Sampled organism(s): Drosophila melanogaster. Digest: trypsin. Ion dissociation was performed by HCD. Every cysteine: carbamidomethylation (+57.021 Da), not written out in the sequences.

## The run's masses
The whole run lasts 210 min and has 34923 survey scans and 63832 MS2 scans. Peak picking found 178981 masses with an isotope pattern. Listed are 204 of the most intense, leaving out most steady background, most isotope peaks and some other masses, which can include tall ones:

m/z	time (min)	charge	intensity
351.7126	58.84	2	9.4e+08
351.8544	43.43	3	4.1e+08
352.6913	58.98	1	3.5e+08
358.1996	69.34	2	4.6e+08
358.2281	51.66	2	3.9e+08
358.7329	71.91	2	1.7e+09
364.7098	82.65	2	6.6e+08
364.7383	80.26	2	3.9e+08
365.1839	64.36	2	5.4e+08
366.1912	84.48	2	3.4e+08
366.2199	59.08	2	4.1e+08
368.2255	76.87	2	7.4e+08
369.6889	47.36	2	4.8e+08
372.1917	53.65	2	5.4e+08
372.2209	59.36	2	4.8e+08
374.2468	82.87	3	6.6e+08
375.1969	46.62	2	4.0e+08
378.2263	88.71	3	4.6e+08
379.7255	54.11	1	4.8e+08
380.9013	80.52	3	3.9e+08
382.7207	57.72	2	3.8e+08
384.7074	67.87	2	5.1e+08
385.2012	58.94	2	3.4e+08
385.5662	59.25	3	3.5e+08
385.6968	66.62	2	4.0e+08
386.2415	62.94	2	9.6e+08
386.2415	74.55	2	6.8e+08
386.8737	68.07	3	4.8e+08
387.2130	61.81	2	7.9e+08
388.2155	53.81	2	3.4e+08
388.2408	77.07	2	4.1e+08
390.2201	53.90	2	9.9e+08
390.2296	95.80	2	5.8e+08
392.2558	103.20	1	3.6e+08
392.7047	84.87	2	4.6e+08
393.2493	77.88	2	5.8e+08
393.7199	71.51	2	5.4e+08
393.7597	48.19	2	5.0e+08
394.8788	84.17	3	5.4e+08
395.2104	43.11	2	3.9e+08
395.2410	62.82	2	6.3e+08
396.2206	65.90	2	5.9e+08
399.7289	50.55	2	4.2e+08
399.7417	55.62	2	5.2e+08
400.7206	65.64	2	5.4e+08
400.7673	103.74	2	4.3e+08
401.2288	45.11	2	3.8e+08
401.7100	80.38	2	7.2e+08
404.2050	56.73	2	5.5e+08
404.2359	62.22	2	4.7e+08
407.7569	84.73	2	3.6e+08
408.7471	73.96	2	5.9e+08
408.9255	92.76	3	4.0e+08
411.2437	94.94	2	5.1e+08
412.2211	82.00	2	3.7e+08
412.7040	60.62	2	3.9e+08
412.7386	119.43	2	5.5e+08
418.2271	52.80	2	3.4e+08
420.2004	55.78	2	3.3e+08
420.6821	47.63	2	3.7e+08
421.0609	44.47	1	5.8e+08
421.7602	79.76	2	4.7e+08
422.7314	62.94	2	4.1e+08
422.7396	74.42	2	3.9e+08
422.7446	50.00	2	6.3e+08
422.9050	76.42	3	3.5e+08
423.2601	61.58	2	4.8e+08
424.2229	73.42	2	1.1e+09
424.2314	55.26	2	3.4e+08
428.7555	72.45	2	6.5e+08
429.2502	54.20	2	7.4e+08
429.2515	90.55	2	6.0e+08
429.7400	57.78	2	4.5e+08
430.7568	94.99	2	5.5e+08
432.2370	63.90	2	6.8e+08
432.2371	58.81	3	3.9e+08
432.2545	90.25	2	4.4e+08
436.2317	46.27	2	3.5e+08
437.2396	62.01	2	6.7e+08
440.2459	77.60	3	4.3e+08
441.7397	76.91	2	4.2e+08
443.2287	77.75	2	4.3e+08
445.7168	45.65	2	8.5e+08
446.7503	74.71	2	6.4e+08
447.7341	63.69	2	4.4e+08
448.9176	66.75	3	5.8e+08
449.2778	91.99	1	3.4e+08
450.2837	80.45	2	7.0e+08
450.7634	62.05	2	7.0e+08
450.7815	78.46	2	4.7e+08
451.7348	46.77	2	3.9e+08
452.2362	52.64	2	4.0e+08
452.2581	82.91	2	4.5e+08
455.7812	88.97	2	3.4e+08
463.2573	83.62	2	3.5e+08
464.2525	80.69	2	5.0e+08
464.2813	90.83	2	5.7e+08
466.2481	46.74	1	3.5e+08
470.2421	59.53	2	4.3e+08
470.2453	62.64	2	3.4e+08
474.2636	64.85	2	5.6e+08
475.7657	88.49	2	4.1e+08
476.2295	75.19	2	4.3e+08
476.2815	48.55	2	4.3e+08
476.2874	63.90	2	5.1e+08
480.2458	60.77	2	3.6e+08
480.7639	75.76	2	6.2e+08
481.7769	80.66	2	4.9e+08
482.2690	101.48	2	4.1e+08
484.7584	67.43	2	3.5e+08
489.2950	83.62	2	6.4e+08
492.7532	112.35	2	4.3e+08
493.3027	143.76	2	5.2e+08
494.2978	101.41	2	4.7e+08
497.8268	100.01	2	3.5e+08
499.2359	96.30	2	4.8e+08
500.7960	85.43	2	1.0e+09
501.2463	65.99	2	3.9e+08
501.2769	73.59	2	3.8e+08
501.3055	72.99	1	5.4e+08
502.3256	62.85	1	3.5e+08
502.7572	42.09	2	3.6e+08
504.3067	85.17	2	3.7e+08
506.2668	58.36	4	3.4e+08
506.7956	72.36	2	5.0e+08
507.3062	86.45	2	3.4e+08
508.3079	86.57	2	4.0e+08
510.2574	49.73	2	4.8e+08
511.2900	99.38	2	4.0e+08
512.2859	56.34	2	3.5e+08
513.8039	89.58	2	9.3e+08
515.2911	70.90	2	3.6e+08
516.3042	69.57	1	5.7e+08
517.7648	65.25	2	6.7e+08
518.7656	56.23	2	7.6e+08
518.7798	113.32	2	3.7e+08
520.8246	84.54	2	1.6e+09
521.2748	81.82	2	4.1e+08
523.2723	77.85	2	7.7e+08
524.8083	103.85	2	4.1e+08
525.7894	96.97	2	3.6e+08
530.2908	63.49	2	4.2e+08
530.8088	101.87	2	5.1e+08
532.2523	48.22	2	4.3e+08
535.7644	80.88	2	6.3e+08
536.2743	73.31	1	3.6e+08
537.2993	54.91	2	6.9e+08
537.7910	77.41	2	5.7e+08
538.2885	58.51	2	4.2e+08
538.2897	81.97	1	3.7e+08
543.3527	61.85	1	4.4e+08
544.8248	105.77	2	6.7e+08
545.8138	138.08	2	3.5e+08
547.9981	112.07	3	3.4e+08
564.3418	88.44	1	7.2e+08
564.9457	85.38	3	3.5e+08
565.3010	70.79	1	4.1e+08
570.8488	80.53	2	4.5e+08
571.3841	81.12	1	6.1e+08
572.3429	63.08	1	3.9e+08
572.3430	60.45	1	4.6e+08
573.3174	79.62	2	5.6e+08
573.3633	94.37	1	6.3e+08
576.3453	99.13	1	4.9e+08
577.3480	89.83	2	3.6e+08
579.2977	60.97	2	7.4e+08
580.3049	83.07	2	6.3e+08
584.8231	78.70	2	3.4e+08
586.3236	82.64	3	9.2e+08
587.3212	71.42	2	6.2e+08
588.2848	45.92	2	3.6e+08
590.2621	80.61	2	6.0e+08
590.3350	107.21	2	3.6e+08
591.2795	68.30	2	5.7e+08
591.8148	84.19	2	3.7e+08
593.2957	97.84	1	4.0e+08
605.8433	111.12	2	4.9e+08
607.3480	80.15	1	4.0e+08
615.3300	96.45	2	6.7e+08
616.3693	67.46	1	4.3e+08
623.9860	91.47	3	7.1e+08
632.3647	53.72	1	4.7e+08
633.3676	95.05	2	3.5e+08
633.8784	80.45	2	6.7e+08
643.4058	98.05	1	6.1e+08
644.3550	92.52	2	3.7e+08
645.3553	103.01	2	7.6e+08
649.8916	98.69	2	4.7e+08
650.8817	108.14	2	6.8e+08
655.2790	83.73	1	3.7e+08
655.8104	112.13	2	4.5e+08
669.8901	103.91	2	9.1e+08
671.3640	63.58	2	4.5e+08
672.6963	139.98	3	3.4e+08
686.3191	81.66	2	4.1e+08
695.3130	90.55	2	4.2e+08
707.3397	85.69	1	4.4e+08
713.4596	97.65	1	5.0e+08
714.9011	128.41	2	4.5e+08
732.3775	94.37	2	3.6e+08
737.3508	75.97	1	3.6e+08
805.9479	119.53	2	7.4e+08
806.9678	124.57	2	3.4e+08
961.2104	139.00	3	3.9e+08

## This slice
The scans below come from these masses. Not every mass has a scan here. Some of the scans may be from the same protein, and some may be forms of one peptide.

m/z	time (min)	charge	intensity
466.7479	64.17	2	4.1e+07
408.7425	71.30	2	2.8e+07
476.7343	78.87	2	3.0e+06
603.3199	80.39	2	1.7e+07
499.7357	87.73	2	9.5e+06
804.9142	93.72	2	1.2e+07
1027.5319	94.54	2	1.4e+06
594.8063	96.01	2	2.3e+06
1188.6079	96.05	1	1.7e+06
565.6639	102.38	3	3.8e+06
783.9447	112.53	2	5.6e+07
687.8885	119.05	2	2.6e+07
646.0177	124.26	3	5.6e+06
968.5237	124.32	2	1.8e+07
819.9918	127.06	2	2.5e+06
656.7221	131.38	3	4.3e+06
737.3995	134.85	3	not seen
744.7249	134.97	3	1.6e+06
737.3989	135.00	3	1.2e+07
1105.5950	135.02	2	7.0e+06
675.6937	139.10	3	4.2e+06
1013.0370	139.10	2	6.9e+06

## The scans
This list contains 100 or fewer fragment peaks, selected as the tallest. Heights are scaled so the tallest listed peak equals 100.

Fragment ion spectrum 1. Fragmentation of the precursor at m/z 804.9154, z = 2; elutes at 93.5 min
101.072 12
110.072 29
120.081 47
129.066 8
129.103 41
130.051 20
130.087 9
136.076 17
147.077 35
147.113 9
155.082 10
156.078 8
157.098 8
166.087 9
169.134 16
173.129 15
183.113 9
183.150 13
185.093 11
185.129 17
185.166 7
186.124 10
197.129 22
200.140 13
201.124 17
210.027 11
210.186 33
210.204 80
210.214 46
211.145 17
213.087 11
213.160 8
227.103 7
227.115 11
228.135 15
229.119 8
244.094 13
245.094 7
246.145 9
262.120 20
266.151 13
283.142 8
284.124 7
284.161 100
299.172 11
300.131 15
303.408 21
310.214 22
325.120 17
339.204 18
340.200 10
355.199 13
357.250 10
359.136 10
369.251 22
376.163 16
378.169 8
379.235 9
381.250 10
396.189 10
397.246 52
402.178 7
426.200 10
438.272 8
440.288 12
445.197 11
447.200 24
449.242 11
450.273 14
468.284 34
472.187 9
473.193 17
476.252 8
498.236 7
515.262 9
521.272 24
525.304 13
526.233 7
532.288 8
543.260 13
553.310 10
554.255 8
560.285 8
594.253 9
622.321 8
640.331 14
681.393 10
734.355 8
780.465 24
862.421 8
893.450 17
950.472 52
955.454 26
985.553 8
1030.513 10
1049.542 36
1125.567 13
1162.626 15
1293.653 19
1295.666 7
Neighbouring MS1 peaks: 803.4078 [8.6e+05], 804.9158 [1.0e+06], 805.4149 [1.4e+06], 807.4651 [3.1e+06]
Peak labels: 101.072 is imm. Q, 110.072 is imm. H, 120.081 is imm. F, 156.078 is y1, 227.115 is y2, 245.094 is b2-NH3, 262.120 is b2, 283.142 is int(GPQ), 299.172 is int(NAL), 300.131 is int(NNA), 340.200 is y3, 359.136 is b3-NH3, 376.163 is b3, 447.200 is b4, 532.288 is a5, 543.260 is b5-NH3, 553.310 is y5, 560.285 is b5, 893.450 is y8, 950.472 is y9, 1049.542 is y10, 1162.626 is y11
Best candidate: FNNALVGPQDNVIAH (99%)

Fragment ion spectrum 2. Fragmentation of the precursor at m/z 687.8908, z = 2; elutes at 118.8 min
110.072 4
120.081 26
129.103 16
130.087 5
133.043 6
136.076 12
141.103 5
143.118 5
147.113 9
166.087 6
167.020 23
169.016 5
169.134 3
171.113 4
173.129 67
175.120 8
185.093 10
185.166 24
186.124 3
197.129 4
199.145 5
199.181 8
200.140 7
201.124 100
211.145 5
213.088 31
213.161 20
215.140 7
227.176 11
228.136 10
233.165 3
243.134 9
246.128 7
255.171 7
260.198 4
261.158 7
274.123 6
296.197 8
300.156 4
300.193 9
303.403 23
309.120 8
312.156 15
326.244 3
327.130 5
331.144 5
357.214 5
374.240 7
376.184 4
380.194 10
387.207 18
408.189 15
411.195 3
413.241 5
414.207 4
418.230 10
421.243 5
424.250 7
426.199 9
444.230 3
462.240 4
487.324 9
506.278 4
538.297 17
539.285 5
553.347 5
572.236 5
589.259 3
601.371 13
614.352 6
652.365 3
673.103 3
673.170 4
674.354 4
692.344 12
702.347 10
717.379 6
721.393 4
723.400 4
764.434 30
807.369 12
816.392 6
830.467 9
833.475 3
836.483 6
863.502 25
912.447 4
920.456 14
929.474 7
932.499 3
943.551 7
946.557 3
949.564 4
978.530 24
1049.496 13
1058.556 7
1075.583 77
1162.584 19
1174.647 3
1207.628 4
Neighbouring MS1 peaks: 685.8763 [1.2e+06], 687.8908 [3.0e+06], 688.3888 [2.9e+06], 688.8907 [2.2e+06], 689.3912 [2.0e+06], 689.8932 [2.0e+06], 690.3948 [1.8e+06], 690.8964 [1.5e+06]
Peak labels: 129.103 is y1-H2O, 130.087 is y1-NH3, 136.076 is imm. Y, 147.113 is y1, 173.129 is a2, 201.124 is b2, 260.198 is y2, 300.193 is b3, 312.156 is int(VPD), 357.214 is y3-NH3, 374.240 is y3, 487.324 is y4, 538.297 is y9++, 601.371 is y5, 702.347 is int(PDVYNL), 764.434 is y6, 863.502 is y7, 978.530 is y8, 1058.556 is y9-NH3, 1075.583 is y9, 1174.647 is y10
Best candidate: SLVPDVYNLNLK (99%)

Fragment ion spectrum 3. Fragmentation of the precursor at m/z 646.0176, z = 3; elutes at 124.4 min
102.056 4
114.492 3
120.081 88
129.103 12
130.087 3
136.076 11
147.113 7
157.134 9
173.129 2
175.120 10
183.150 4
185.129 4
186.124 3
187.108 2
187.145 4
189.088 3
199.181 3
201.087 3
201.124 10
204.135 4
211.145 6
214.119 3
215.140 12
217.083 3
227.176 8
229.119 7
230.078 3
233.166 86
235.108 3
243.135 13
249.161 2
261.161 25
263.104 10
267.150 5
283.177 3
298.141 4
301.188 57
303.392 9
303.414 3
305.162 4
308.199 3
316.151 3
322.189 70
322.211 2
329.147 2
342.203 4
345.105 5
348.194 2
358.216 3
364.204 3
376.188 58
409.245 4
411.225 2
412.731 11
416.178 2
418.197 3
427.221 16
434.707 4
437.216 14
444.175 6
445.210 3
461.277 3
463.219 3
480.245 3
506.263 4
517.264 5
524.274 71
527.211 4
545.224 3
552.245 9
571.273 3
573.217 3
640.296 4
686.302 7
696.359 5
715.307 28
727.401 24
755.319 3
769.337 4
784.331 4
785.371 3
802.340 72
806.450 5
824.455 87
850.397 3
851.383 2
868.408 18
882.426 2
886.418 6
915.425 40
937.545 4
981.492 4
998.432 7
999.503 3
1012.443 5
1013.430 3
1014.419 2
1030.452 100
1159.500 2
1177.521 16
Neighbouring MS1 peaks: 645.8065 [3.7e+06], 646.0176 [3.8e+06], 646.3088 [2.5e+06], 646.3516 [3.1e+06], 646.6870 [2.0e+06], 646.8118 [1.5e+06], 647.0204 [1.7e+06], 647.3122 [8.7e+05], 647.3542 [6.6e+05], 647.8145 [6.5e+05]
Peak labels: 102.056 is imm. E, 129.103 is y1-H2O, 130.087 is y1-NH3, 147.113 is y1, 186.124 is y2-H2O, 187.108 is y2-NH3, 204.135 is y2, 215.140 is a2, 243.135 is b2, 283.177 is y3-H2O, 298.141 is int(DVT-H2O), 301.188 is y3, 308.199 is int(LPP), 316.151 is int(DVT), 329.147 is int(VND), 342.203 is b3, 345.105 is int(NDD), 364.204 is y7++, 409.245 is int(PPLT), 412.731 is y8++, 427.221 is int(PLTD), 444.175 is int(VNDD), 517.264 is y5, 524.274 is int(PPLTD), 571.273 is b5, 686.302 is b6, 727.401 is y7, 785.371 is b7, 806.450 is y8-H2O, 824.455 is y8, 868.408 is b8-H2O, 886.418 is b8, 937.545 is y9, 981.492 is b9-H2O, 999.503 is b9
Best candidate: LEVNDDVTLLPPLTDPGK (99%)

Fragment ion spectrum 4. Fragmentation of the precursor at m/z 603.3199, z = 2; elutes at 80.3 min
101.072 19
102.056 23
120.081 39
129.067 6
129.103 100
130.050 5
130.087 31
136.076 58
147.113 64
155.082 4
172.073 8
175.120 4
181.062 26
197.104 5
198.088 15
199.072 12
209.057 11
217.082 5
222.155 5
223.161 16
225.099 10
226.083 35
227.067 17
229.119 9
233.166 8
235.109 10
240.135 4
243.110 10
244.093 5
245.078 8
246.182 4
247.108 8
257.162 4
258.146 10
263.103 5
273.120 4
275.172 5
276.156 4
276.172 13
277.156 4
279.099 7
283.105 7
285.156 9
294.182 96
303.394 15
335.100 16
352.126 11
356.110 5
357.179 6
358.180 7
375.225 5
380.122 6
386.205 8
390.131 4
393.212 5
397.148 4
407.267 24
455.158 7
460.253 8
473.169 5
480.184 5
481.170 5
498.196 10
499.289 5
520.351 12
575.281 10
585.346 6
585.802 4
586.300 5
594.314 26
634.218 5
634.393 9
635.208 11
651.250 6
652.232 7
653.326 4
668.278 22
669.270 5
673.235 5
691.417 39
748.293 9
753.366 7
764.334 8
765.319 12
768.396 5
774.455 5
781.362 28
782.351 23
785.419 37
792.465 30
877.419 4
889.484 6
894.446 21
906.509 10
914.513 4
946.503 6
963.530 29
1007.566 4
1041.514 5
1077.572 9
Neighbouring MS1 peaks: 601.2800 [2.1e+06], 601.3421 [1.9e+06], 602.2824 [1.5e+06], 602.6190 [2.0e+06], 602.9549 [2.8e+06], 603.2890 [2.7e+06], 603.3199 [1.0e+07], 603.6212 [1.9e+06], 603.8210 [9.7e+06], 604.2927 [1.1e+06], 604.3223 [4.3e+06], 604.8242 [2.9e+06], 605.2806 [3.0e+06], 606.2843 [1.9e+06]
Peak labels: 101.072 is a1, 120.081 is imm. F, 129.103 is y1-H2O, 130.087 is y1-NH3, 147.113 is y1, 172.073 is int(NG), 225.099 is b2-H2O, 226.083 is b2-NH3, 243.110 is b2, 273.120 is int(GNT), 276.172 is y2-H2O, 277.156 is y2-NH3, 283.105 is b3-NH3, 285.156 is int(GNL), 294.182 is y2, 386.205 is int(TGNL), 397.148 is b4-NH3, 407.267 is y3, 498.196 is b5-NH3, 520.351 is y4, 594.314 is precursor-H2O++, 634.393 is y5, 668.278 is b7-H2O, 691.417 is y6, 774.455 is y7-H2O, 781.362 is b8-H2O, 782.351 is b8-NH3, 792.465 is y7, 889.484 is y8-NH3, 894.446 is b9-H2O, 906.509 is y8, 946.503 is y9-NH3, 963.530 is y9, 1041.514 is b10-H2O, 1077.572 is y10
Best candidate: QNGNTGNLIFK (99%)

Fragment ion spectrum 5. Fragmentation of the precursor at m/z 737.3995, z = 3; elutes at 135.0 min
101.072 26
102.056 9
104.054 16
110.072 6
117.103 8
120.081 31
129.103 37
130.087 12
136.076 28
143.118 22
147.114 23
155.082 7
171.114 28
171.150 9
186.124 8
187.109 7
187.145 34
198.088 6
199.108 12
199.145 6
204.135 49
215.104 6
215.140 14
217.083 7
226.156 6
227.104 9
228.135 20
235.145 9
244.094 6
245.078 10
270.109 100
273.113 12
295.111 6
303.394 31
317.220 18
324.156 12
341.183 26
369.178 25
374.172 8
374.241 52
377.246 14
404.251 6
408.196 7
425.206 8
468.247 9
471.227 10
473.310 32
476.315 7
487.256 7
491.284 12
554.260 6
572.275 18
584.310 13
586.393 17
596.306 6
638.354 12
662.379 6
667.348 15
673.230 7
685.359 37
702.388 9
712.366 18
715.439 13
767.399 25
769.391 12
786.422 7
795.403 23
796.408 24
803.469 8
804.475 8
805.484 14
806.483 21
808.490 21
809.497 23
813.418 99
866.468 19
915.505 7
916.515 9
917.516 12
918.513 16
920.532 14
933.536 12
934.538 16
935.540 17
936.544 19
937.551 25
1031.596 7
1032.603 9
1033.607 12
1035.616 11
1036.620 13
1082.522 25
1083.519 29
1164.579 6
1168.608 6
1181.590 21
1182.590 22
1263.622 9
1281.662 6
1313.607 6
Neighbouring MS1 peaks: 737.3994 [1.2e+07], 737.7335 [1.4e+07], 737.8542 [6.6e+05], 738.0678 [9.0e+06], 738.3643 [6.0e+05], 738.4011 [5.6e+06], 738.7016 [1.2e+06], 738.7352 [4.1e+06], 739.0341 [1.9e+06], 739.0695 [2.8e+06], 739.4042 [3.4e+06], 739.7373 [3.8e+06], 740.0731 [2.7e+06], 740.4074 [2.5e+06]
Peak labels: 101.072 is imm. Q, 102.056 is imm. E, 120.081 is imm. F, 129.103 is y1-H2O, 130.087 is y1-NH3, 147.114 is y1, 171.114 is a2, 186.124 is y2-H2O, 187.109 is y2-NH3, 199.108 is b2, 204.135 is y2, 228.135 is int(GLG), 270.109 is int(PGD), 317.220 is y3, 324.156 is int(PPE), 369.178 is int(PGDV), 374.172 is int(PEF), 374.241 is y4, 425.206 is b4, 468.247 is int(PGDVV), 471.227 is int(PPEF), 473.310 is y5, 487.256 is int(PEFL), 554.260 is b5-H2O, 572.275 is b5, 584.310 is int(PPEFL), 586.393 is y6, 596.306 is int(PGDVVQ), 667.348 is b6-H2O, 685.359 is b6, 712.366 is int(PPEFLQ), 715.439 is y7, 795.403 is b7-H2O, 813.418 is b7, 1082.522 is b10, 1083.519 is b10 M+1, 1181.590 is b11, 1182.590 is b11 M+1, 1263.622 is b12-NH3
Best candidate: TPPEFLQPGDVVQSEIVGLGK (99%)

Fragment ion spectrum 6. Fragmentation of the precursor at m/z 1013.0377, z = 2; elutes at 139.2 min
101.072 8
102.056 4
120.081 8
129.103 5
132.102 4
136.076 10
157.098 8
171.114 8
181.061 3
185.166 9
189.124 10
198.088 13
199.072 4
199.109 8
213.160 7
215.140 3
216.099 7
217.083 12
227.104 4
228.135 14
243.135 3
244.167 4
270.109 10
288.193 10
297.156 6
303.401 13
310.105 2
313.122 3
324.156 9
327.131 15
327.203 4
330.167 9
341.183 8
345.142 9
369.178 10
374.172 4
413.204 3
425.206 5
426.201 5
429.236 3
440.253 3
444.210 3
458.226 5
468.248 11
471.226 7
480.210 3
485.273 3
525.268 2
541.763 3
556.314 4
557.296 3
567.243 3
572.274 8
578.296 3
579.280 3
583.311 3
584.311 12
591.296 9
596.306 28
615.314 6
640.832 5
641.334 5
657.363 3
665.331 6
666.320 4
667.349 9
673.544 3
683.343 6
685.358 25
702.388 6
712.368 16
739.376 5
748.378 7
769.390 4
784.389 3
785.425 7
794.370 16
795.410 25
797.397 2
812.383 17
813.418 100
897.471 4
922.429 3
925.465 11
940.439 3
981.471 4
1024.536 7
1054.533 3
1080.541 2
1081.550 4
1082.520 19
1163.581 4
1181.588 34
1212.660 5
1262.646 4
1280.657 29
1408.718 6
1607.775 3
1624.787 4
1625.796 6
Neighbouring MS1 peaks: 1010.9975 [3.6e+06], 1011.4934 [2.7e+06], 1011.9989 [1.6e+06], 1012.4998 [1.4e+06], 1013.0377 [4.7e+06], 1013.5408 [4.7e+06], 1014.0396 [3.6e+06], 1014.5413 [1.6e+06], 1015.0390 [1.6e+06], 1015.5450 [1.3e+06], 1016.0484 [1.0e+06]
Compared with scan 5, the neutral mass is about 185.12 Da lighter. Shared peaks include scan 5's b2, b4, b5, b6, b7, b10 and b11. Shifted by that mass: scan 5's y3 to 132.102 (y1 here), y4 to 189.124 (y2 here), y5 to 288.193 (y3 here).
Peak labels: 101.072 is imm. Q, 102.056 is imm. E, 120.081 is imm. F, 132.102 is y1, 171.114 is a2, 189.124 is y2, 199.109 is b2, 270.109 is int(PGD), 288.193 is y3, 324.156 is int(PPE), 327.131 is int(QSE-H2O), 327.203 is int(VVQ), 330.167 is int(SEI), 345.142 is int(QSE), 369.178 is int(PGDV), 374.172 is int(PEF), 425.206 is b4, 429.236 is int(SEIV), 444.210 is int(VQSE), 458.226 is int(QSEI), 468.248 is int(PGDVV), 471.226 is int(PPEF), 572.274 is b5, 584.311 is int(PPEFL), 596.306 is int(PGDVVQ), 615.314 is int(PEFLQ), 657.363 is a6, 667.349 is b6-H2O, 685.358 is b6, 712.368 is int(PPEFLQ), 785.425 is a7, 795.410 is b7-H2O, 813.418 is b7, 1082.520 is b10, 1163.581 is b11-H2O, 1181.588 is b11, 1212.660 is y12, 1262.646 is b12-H2O, 1280.657 is b12, 1408.718 is b13, 1607.775 is b15-NH3, 1624.787 is b15, 1625.796 is b15 M+1
Best candidate: TPPEFLQPGDVVQSEIVGL (99%)

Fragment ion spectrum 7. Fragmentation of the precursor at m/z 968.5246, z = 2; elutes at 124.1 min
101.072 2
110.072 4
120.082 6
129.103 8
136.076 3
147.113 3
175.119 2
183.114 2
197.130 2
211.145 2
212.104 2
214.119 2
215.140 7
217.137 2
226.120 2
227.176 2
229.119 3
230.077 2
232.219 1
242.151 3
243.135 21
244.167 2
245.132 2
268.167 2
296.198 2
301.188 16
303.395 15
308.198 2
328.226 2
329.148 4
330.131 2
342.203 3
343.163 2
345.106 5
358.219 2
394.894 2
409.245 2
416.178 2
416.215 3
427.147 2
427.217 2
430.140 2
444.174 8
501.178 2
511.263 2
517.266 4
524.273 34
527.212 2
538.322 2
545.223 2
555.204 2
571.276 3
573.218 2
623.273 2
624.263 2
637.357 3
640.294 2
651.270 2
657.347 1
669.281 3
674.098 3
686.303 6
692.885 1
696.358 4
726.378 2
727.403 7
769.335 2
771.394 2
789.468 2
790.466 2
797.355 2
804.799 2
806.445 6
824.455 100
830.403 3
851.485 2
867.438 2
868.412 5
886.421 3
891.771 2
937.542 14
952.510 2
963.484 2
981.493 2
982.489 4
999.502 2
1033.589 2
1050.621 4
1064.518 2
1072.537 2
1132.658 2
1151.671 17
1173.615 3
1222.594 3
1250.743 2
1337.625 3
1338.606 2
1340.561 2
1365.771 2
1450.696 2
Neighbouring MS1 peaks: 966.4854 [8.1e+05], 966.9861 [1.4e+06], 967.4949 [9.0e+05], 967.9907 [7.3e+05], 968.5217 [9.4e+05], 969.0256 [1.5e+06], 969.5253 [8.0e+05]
The same neutral mass as scan 3, in a different charge state and at about the same time. Recurring here: that scan's b8, b9, y1, y3, y5, y7, y8 and y9.
Peak labels: 129.103 is y1-H2O, 147.113 is y1, 211.145 is int(LP), 214.119 is int(VN), 215.140 is a2, 227.176 is int(LL), 229.119 is int(EV), 230.077 is int(ND), 243.135 is b2, 301.188 is y3, 308.198 is int(LPP), 328.226 is int(TLL), 329.148 is int(VND), 330.131 is int(DDV), 342.203 is b3, 343.163 is int(EVN), 345.106 is int(NDD), 409.245 is int(PPLT), 416.215 is y4, 427.217 is int(PLTD), 444.174 is int(VNDD), 517.266 is y5, 524.273 is int(PPLTD), 571.276 is b5, 669.281 is b6-NH3, 686.303 is b6, 727.403 is y7, 806.445 is y8-H2O, 824.455 is y8, 868.412 is b8-H2O, 886.421 is b8, 937.542 is y9, 981.493 is b9-H2O, 999.502 is b9, 1033.589 is y10-NH3, 1050.621 is y10, 1151.671 is y11, 1250.743 is y12, 1365.771 is y13
Best candidate: LEVNDDVTLLPPLTDPGK (99%)

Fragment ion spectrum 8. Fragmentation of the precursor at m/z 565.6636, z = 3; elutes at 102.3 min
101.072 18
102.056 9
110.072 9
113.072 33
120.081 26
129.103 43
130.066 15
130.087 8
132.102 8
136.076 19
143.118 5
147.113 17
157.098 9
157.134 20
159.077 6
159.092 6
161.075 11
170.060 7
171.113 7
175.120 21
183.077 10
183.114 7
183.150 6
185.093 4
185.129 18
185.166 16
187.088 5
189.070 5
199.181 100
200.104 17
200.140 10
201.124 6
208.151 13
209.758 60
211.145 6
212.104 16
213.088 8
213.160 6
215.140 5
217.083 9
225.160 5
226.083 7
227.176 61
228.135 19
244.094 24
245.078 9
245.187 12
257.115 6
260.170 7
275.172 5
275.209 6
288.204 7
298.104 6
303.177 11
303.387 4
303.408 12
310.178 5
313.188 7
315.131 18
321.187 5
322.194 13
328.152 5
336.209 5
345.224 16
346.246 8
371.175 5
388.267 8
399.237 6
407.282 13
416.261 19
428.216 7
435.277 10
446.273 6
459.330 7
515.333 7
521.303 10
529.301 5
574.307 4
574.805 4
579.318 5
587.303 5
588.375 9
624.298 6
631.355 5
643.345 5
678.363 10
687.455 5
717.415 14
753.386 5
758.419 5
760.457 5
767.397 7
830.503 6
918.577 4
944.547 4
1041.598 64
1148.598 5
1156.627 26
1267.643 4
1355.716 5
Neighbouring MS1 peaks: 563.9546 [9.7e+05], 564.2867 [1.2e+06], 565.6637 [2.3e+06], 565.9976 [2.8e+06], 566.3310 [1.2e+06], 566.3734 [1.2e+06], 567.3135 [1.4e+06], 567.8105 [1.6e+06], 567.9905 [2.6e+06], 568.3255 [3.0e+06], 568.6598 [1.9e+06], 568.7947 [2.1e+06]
Peak labels: 101.072 is imm. Q, 102.056 is imm. E, 129.103 is y1-H2O, 130.087 is y1-NH3, 147.113 is y1, 199.181 is a2, 227.176 is b2, 275.209 is y2, 313.188 is int(IAQ), 315.131 is int(AQD), 346.246 is y3, 428.216 is int(IAQD), 459.330 is y4, 521.303 is y9++, 588.375 is y5, 678.363 is y12++, 717.415 is y6, 830.503 is y7, 944.547 is y8, 1041.598 is y9, 1156.627 is y10, 1355.716 is y12
Best candidate: ILIAQDPNLEELAKK (99%)

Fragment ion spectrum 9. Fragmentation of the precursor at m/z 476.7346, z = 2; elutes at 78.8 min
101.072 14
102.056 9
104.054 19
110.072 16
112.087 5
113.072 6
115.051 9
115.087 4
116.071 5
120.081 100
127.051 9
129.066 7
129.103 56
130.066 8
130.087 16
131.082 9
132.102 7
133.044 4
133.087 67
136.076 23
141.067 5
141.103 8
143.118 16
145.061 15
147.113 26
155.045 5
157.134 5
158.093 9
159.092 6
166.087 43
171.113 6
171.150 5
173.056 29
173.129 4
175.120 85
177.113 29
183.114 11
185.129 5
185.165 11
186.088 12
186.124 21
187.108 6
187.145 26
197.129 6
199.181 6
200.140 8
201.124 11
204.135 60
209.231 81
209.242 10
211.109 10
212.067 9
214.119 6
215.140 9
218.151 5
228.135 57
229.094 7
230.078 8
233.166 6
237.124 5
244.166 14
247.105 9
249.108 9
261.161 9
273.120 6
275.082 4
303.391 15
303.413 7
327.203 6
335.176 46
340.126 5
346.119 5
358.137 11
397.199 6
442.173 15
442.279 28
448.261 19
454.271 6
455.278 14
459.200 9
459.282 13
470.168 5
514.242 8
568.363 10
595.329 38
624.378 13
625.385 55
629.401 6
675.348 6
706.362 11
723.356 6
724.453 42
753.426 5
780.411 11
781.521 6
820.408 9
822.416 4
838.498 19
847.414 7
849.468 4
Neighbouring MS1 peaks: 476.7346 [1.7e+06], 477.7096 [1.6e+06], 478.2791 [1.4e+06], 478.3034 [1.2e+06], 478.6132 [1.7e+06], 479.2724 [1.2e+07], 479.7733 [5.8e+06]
Peak labels: 101.072 is imm. Q, 104.054 is imm. M, 120.081 is imm. F, 129.103 is y1-H2O, 130.087 is y1-NH3, 145.061 is a2, 147.113 is y1, 155.045 is b2-H2O, 173.056 is b2, 186.124 is y2-H2O, 187.108 is y2-NH3, 204.135 is y2, 212.067 is b3-H2O, 230.078 is b3, 335.176 is y3, 340.126 is b4-H2O, 358.137 is b4, 448.261 is y4, 595.329 is y5, 706.362 is y6-NH3, 780.411 is y7, 820.408 is y8-NH3
Best candidate: N(deam)GGQFLMGK (98%)

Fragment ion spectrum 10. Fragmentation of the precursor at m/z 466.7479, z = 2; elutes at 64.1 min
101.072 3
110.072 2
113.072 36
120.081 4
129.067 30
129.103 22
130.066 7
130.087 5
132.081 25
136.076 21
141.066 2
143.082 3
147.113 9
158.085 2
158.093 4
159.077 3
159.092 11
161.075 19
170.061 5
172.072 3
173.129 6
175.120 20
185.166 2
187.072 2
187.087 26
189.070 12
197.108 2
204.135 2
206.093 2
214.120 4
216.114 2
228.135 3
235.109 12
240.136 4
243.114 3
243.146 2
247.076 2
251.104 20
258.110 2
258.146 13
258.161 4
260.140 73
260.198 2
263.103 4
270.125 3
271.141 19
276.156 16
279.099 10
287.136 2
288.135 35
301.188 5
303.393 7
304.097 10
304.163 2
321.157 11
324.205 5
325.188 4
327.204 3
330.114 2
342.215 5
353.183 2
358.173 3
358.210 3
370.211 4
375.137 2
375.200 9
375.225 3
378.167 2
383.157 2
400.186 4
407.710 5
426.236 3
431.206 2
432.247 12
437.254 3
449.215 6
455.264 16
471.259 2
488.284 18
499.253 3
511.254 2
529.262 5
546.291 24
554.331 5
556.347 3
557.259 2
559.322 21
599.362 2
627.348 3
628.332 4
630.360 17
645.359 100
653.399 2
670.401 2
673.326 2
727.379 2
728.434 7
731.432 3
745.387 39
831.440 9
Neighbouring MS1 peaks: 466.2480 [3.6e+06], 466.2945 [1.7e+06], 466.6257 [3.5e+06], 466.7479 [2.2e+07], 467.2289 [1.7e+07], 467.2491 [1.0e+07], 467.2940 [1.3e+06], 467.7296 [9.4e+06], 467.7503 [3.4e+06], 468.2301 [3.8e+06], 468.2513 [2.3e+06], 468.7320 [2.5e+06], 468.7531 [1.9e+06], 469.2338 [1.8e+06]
Peak labels: 129.103 is y1-H2O, 130.087 is y1-NH3, 147.113 is y1, 159.092 is imm. W, 258.146 is y2-H2O, 260.140 is a2, 270.125 is b2-H2O, 271.141 is int(VNG), 276.156 is y2, 288.135 is b2, 370.211 is int(VNGV), 375.225 is y3, 400.186 is int(NGVE), 407.710 is y7-NH3++, 432.247 is y4, 529.262 is y5-NH3, 546.291 is y5, 627.348 is y6-H2O, 628.332 is y6-NH3, 645.359 is y6, 831.440 is y7
Best candidate: TWVNGVEK (99%)

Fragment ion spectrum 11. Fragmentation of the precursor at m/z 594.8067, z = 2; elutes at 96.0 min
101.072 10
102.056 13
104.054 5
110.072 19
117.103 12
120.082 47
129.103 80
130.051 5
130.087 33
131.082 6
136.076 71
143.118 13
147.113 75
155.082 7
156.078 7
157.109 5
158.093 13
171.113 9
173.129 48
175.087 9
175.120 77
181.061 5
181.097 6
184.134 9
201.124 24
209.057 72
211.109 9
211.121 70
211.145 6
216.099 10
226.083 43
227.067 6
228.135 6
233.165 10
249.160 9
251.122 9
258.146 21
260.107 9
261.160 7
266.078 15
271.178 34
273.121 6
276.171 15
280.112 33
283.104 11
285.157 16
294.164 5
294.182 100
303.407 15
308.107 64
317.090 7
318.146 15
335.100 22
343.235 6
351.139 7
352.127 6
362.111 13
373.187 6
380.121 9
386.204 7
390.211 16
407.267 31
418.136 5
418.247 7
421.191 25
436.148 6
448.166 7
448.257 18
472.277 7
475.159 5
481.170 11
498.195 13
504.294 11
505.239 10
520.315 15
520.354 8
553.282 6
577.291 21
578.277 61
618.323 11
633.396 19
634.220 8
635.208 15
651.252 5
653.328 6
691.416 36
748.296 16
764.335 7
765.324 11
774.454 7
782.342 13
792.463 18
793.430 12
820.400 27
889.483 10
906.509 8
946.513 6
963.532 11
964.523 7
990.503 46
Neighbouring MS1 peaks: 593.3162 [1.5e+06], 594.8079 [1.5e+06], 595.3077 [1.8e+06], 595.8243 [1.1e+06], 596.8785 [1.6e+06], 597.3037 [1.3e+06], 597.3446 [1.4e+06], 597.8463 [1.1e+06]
Compared with scan 4, the neutral mass is about 17.03 Da lighter. The peaks in common include scan 4's y1, y2, y3, y4, y6, y7, y8 and y9. Moved by the same mass: that scan's b2 to 226.083.
Peak labels: 101.072 is imm. Q, 120.082 is imm. F, 129.103 is y1-H2O, 130.087 is y1-NH3, 147.113 is y1, 209.057 is b2-NH3, 226.083 is b2, 266.078 is b3-NH3, 273.121 is int(GNT), 276.171 is y2-H2O, 283.104 is b3, 285.157 is int(GNL), 294.182 is y2, 380.121 is b4-NH3, 386.204 is int(TGNL), 407.267 is y3, 481.170 is b5-NH3, 498.195 is b5, 520.354 is y4, 651.252 is b7-H2O, 691.416 is y6, 764.335 is b8-H2O, 765.324 is b8-NH3, 774.454 is y7-H2O, 782.342 is b8, 792.463 is y7, 889.483 is y8-NH3, 906.509 is y8, 963.532 is y9
Best candidate: (pyro)-QNGNTGNLIFK (99%)

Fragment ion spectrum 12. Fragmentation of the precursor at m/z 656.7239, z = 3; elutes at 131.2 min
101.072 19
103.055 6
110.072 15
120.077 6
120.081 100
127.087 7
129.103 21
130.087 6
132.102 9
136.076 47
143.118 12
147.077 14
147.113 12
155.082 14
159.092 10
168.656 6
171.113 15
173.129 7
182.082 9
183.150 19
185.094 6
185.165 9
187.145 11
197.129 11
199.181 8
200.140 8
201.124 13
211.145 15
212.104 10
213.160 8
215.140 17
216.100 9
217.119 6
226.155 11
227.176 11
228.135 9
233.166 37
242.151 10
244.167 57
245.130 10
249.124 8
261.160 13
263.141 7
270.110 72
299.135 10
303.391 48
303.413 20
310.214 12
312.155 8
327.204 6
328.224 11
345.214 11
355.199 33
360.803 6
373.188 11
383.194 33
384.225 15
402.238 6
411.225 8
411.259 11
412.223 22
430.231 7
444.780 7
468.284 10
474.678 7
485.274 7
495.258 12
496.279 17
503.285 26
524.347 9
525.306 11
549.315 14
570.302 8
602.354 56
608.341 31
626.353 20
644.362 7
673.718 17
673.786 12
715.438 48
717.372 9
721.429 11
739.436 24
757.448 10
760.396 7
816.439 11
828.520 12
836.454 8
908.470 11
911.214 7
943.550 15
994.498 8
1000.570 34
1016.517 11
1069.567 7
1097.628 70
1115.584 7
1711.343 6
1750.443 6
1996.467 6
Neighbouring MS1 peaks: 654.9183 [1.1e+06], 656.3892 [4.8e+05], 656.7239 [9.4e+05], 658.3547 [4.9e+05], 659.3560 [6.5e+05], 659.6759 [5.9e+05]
Peak labels: 101.072 is imm. Q, 129.103 is y1-H2O, 130.087 is y1-NH3, 147.113 is y1, 173.129 is a2, 201.124 is b2, 226.155 is y2-H2O, 244.167 is y2, 270.110 is int(PGD), 310.214 is int(ITL-H2O), 312.155 is b3-NH3, 327.204 is y3-H2O, 328.224 is int(ITL), 345.214 is y3, 383.194 is int(LPGD), 384.225 is y4-H2O, 402.238 is y4, 412.223 is b4-H2O, 430.231 is b4, 485.274 is y5-H2O, 496.279 is int(PGDII), 503.285 is y5, 525.306 is b5-H2O, 549.315 is y11++, 602.354 is y6, 626.353 is b6-H2O, 644.362 is b6, 715.438 is y7, 739.436 is b7-H2O, 757.448 is b7, 828.520 is y8, 943.550 is y9, 1000.570 is y10, 1097.628 is y11
Best candidate: LSQTITLLPGDIIVTGTPK via the M+1 peak (99%)

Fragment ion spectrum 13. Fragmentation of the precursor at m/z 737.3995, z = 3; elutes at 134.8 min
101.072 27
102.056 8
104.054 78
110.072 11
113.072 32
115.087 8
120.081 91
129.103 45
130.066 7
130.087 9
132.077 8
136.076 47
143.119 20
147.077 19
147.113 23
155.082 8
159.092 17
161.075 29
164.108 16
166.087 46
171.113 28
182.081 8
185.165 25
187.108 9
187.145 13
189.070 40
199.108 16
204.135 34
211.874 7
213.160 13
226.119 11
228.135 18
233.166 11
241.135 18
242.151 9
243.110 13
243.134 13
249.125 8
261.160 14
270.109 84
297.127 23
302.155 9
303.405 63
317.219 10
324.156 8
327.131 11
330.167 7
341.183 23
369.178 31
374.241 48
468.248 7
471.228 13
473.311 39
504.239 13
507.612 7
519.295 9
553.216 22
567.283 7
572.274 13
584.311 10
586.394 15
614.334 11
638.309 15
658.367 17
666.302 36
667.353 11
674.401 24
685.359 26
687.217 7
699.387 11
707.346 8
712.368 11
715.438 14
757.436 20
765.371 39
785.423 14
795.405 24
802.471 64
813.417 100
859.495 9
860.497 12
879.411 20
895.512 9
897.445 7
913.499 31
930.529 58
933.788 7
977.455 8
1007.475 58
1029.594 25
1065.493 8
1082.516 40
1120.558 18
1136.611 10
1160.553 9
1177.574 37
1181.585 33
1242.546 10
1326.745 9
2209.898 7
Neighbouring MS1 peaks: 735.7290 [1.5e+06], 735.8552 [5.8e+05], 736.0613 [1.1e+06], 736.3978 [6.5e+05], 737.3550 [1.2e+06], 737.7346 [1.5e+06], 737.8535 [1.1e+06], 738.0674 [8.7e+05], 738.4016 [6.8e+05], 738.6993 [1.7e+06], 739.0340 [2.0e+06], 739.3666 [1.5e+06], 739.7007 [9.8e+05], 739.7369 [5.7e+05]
The same precursor as scan 5 and at about the same time. Recurring here: that scan's b11, y1, y2, y3, y4, y5, y6 and y7.
Peak labels: 101.072 is imm. Q, 102.056 is imm. E, 120.081 is imm. F, 129.103 is y1-H2O, 130.087 is y1-NH3, 147.113 is y1, 171.113 is a2, 187.108 is y2-NH3, 199.108 is b2, 204.135 is y2, 228.135 is int(GLG), 270.109 is int(PGD), 317.219 is y3, 324.156 is int(PPE), 330.167 is int(SEI), 369.178 is int(PGDV), 374.241 is y4, 468.248 is int(PGDVV), 471.228 is int(PPEF), 473.311 is y5, 572.274 is b5, 584.311 is int(PPEFL), 586.394 is y6, 667.353 is b6-H2O, 685.359 is b6, 699.387 is y14++, 712.368 is int(PPEFLQ), 715.438 is y7, 785.423 is a7, 795.405 is b7-H2O, 802.471 is y8, 813.417 is b7, 913.499 is y9-NH3, 930.529 is y9, 1029.594 is y10, 1065.493 is b10-NH3, 1082.516 is b10, 1181.585 is b11
Best candidate: TPPEFLQPGDVVQSEIVGLGK (99%)

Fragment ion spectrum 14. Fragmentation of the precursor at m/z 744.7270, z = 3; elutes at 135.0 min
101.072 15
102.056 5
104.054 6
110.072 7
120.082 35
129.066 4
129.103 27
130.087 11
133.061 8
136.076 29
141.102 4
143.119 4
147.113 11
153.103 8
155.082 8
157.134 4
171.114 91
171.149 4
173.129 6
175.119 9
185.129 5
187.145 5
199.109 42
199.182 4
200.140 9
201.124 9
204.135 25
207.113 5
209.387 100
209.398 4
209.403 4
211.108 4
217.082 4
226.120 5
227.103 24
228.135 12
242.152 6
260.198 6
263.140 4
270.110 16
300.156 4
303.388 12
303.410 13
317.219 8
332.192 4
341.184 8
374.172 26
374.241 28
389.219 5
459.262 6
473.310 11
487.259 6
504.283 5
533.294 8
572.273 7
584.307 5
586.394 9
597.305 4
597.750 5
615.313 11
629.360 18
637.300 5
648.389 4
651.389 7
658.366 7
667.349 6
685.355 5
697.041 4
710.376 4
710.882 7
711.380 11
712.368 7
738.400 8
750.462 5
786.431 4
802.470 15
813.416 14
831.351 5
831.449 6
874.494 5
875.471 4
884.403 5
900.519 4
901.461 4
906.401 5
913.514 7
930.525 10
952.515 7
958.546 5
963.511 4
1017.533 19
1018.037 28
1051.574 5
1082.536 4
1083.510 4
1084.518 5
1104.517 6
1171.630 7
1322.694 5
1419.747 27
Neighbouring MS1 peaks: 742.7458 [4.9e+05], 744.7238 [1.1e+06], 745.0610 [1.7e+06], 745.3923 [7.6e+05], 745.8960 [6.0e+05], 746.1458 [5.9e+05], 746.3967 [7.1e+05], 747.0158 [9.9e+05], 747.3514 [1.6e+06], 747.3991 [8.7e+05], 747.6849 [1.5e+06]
Peak labels: none
Best candidate: no peptide assigned

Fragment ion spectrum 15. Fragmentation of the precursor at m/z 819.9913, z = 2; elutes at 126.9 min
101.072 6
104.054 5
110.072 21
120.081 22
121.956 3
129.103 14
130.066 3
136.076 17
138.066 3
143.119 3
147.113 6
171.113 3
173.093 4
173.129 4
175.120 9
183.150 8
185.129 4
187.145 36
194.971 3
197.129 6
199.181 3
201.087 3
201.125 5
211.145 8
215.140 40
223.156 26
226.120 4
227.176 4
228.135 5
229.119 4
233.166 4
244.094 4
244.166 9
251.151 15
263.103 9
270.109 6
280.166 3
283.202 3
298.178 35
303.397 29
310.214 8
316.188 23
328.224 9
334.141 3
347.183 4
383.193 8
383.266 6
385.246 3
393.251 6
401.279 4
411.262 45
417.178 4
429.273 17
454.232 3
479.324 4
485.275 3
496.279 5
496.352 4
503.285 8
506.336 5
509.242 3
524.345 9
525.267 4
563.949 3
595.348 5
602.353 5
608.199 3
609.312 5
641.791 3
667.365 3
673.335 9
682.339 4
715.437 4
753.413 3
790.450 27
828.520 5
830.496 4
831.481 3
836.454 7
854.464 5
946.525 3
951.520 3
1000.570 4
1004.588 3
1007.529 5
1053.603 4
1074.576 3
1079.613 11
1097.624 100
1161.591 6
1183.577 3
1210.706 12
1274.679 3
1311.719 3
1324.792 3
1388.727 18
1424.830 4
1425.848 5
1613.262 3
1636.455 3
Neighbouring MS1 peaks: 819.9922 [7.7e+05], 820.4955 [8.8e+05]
Peak labels: 129.103 is y1-H2O, 147.113 is y1, 173.129 is int(VT-CO), 183.150 is int(LP-CO), 187.145 is a2, 197.129 is b2-H2O, 199.181 is int(LL-CO), 201.125 is int(VT), 211.145 is int(LP), 215.140 is b2, 227.176 is int(LL), 229.119 is int(DI), 244.166 is y2, 270.109 is int(PGD), 298.178 is b3-H2O, 310.214 is int(ITL-H2O), 316.188 is b3, 328.224 is int(ITL), 383.193 is int(LPGD), 401.279 is a4, 411.262 is b4-H2O, 429.273 is b4, 485.275 is y5-H2O, 496.279 is int(PGDII), 503.285 is y5, 524.345 is b5-H2O, 595.348 is int(PGDIIV), 602.353 is y6, 715.437 is y7, 828.520 is y8, 1000.570 is y10, 1079.613 is y11-H2O, 1097.624 is y11, 1210.706 is y12, 1424.830 is y14
Best candidate: TITLLPGDIIVTGTPK (99%)

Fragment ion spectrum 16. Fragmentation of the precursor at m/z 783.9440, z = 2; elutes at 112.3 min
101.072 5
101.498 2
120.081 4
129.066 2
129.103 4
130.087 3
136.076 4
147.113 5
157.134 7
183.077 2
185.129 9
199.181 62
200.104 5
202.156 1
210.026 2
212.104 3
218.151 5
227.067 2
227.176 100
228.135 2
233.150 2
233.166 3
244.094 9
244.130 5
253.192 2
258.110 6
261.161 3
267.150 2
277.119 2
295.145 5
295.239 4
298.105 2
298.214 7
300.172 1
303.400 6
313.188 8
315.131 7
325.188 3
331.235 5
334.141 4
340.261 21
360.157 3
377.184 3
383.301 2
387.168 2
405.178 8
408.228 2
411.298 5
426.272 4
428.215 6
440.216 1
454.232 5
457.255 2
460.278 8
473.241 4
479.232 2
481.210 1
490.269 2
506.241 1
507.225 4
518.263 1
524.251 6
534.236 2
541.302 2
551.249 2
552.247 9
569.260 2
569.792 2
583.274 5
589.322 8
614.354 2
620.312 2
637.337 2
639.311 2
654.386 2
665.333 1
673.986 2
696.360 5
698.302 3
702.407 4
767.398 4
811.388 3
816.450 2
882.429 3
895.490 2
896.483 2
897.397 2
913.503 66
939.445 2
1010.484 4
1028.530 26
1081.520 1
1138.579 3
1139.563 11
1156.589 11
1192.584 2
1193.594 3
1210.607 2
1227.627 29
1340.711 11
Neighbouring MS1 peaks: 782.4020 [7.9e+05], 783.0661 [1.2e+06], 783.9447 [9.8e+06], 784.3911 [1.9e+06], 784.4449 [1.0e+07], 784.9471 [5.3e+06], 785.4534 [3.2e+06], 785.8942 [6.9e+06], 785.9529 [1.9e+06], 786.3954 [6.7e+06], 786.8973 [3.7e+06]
Against scan 8, the neutral mass is about 128.10 Da lighter. Shared peaks include scan 8's b2 and y1. Shifted by that mass: that scan's y3 to 218.151 (y2 here), y4 to 331.235 (y3 here), y5 to 460.278 (y4 here), y6 to 589.322 (y5 here), y7 to 702.407 (y6 here).
Peak labels: 101.072 is imm. Q, 129.103 is y1-H2O, 130.087 is y1-NH3, 147.113 is y1, 157.134 is int(IA-CO), 185.129 is int(IA), 199.181 is a2, 200.104 is int(AQ), 212.104 is int(PN), 218.151 is y2, 227.176 is b2, 228.135 is int(NL), 244.094 is int(QD), 298.214 is int(LIA), 313.188 is int(IAQ), 315.131 is int(AQD), 325.188 is int(PNL), 331.235 is y3, 340.261 is b3, 383.301 is a4, 411.298 is b4, 426.272 is int(LIAQ), 428.215 is int(IAQD), 440.216 is int(DPNL), 454.232 is int(PNLE), 457.255 is y8++, 460.278 is y4, 569.792 is y10-H2O++, 583.274 is int(PNLEE), 589.322 is y5, 654.386 is b6, 696.360 is int(PNLEEL), 702.407 is y6, 816.450 is y7, 895.490 is y8-H2O, 896.483 is y8-NH3, 913.503 is y8, 1028.530 is y9, 1138.579 is y10-H2O, 1139.563 is y10-NH3, 1156.589 is y10, 1210.607 is y11-NH3, 1227.627 is y11, 1340.711 is y12
Best candidate: ILIAQDPNLEELAK (99%)

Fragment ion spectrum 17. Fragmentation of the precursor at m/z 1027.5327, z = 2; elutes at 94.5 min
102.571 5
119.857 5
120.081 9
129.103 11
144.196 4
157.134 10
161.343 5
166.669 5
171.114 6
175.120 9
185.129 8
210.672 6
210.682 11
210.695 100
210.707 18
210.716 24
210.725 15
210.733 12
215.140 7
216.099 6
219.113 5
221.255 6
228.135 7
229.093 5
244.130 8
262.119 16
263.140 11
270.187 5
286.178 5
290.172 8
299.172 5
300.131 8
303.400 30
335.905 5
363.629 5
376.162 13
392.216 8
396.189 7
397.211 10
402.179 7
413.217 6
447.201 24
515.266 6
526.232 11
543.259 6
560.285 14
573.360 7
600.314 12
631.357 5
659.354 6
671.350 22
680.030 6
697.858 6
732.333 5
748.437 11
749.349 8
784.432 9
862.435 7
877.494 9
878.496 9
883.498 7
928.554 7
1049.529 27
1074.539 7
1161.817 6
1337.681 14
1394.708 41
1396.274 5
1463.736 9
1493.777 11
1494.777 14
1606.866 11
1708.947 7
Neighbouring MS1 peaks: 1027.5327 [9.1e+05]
Peak labels: 120.081 is imm. F, 129.103 is y1-H2O, 262.119 is b2, 299.172 is int(NAL), 300.131 is int(NNA), 376.162 is b3, 392.216 is y4, 413.217 is int(NNAL), 447.201 is b4, 543.259 is b5-NH3, 560.285 is b5, 600.314 is y6, 631.357 is a6, 659.354 is b6, 671.350 is y7, 697.858 is y14++, 784.432 is y8, 883.498 is y9, 1337.681 is y13, 1394.708 is y14, 1493.777 is y15, 1494.777 is y15 M+1, 1606.866 is y16
Best candidate: FNNALVGPQDNVIAHAASSK via the M+1 peak (99%)

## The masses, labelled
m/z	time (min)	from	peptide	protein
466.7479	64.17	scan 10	TWVNGVEK	GH23390p (Q95SI7)
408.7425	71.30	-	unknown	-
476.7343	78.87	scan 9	N(deam)GGQFLMGK	GH23390p (Q95SI7)
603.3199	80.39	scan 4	QNGNTGNLIFK	GH23390p (Q95SI7)
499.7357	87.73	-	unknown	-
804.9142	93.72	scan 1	FNNALVGPQDNVIAH	GH23390p (Q95SI7)
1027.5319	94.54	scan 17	FNNALVGPQDNVIAHAASSK via the M+1 peak	GH23390p (Q95SI7)
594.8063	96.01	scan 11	(pyro)-QNGNTGNLIFK	GH23390p (Q95SI7)
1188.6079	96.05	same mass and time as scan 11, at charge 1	(pyro)-QNGNTGNLIFK	GH23390p (Q95SI7)
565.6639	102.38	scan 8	ILIAQDPNLEELAKK	GH23390p (Q95SI7)
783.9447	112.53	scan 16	ILIAQDPNLEELAK	GH23390p (Q95SI7)
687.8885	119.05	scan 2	SLVPDVYNLNLK	GH23390p (Q95SI7)
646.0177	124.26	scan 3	LEVNDDVTLLPPLTDPGK	GH23390p (Q95SI7)
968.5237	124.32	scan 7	LEVNDDVTLLPPLTDPGK	GH23390p (Q95SI7)
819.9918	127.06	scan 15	TITLLPGDIIVTGTPK	GH23390p (Q95SI7)
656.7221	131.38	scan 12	LSQTITLLPGDIIVTGTPK via the M+1 peak	GH23390p (Q95SI7)
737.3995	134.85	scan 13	TPPEFLQPGDVVQSEIVGLGK	GH23390p (Q95SI7)
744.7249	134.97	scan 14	unknown	-
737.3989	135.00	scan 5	TPPEFLQPGDVVQSEIVGLGK	GH23390p (Q95SI7)
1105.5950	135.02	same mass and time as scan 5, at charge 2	TPPEFLQPGDVVQSEIVGLGK	GH23390p (Q95SI7)
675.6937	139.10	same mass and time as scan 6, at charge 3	TPPEFLQPGDVVQSEIVGL	GH23390p (Q95SI7)
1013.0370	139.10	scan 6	TPPEFLQPGDVVQSEIVGL	GH23390p (Q95SI7)

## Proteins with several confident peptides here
- Scans 1, 2, 3, 4, 5, 6, 7, 8, 9, 10, 11, 12, 13, 15, 16 and 17: 13 peptides of GH23390p (Dmel\CG6028, Q95SI7). These scans cover residues 46-60, 67-84, 113-132, 178-186, 202-232, 240-258 and 265-285 of its 293 residues.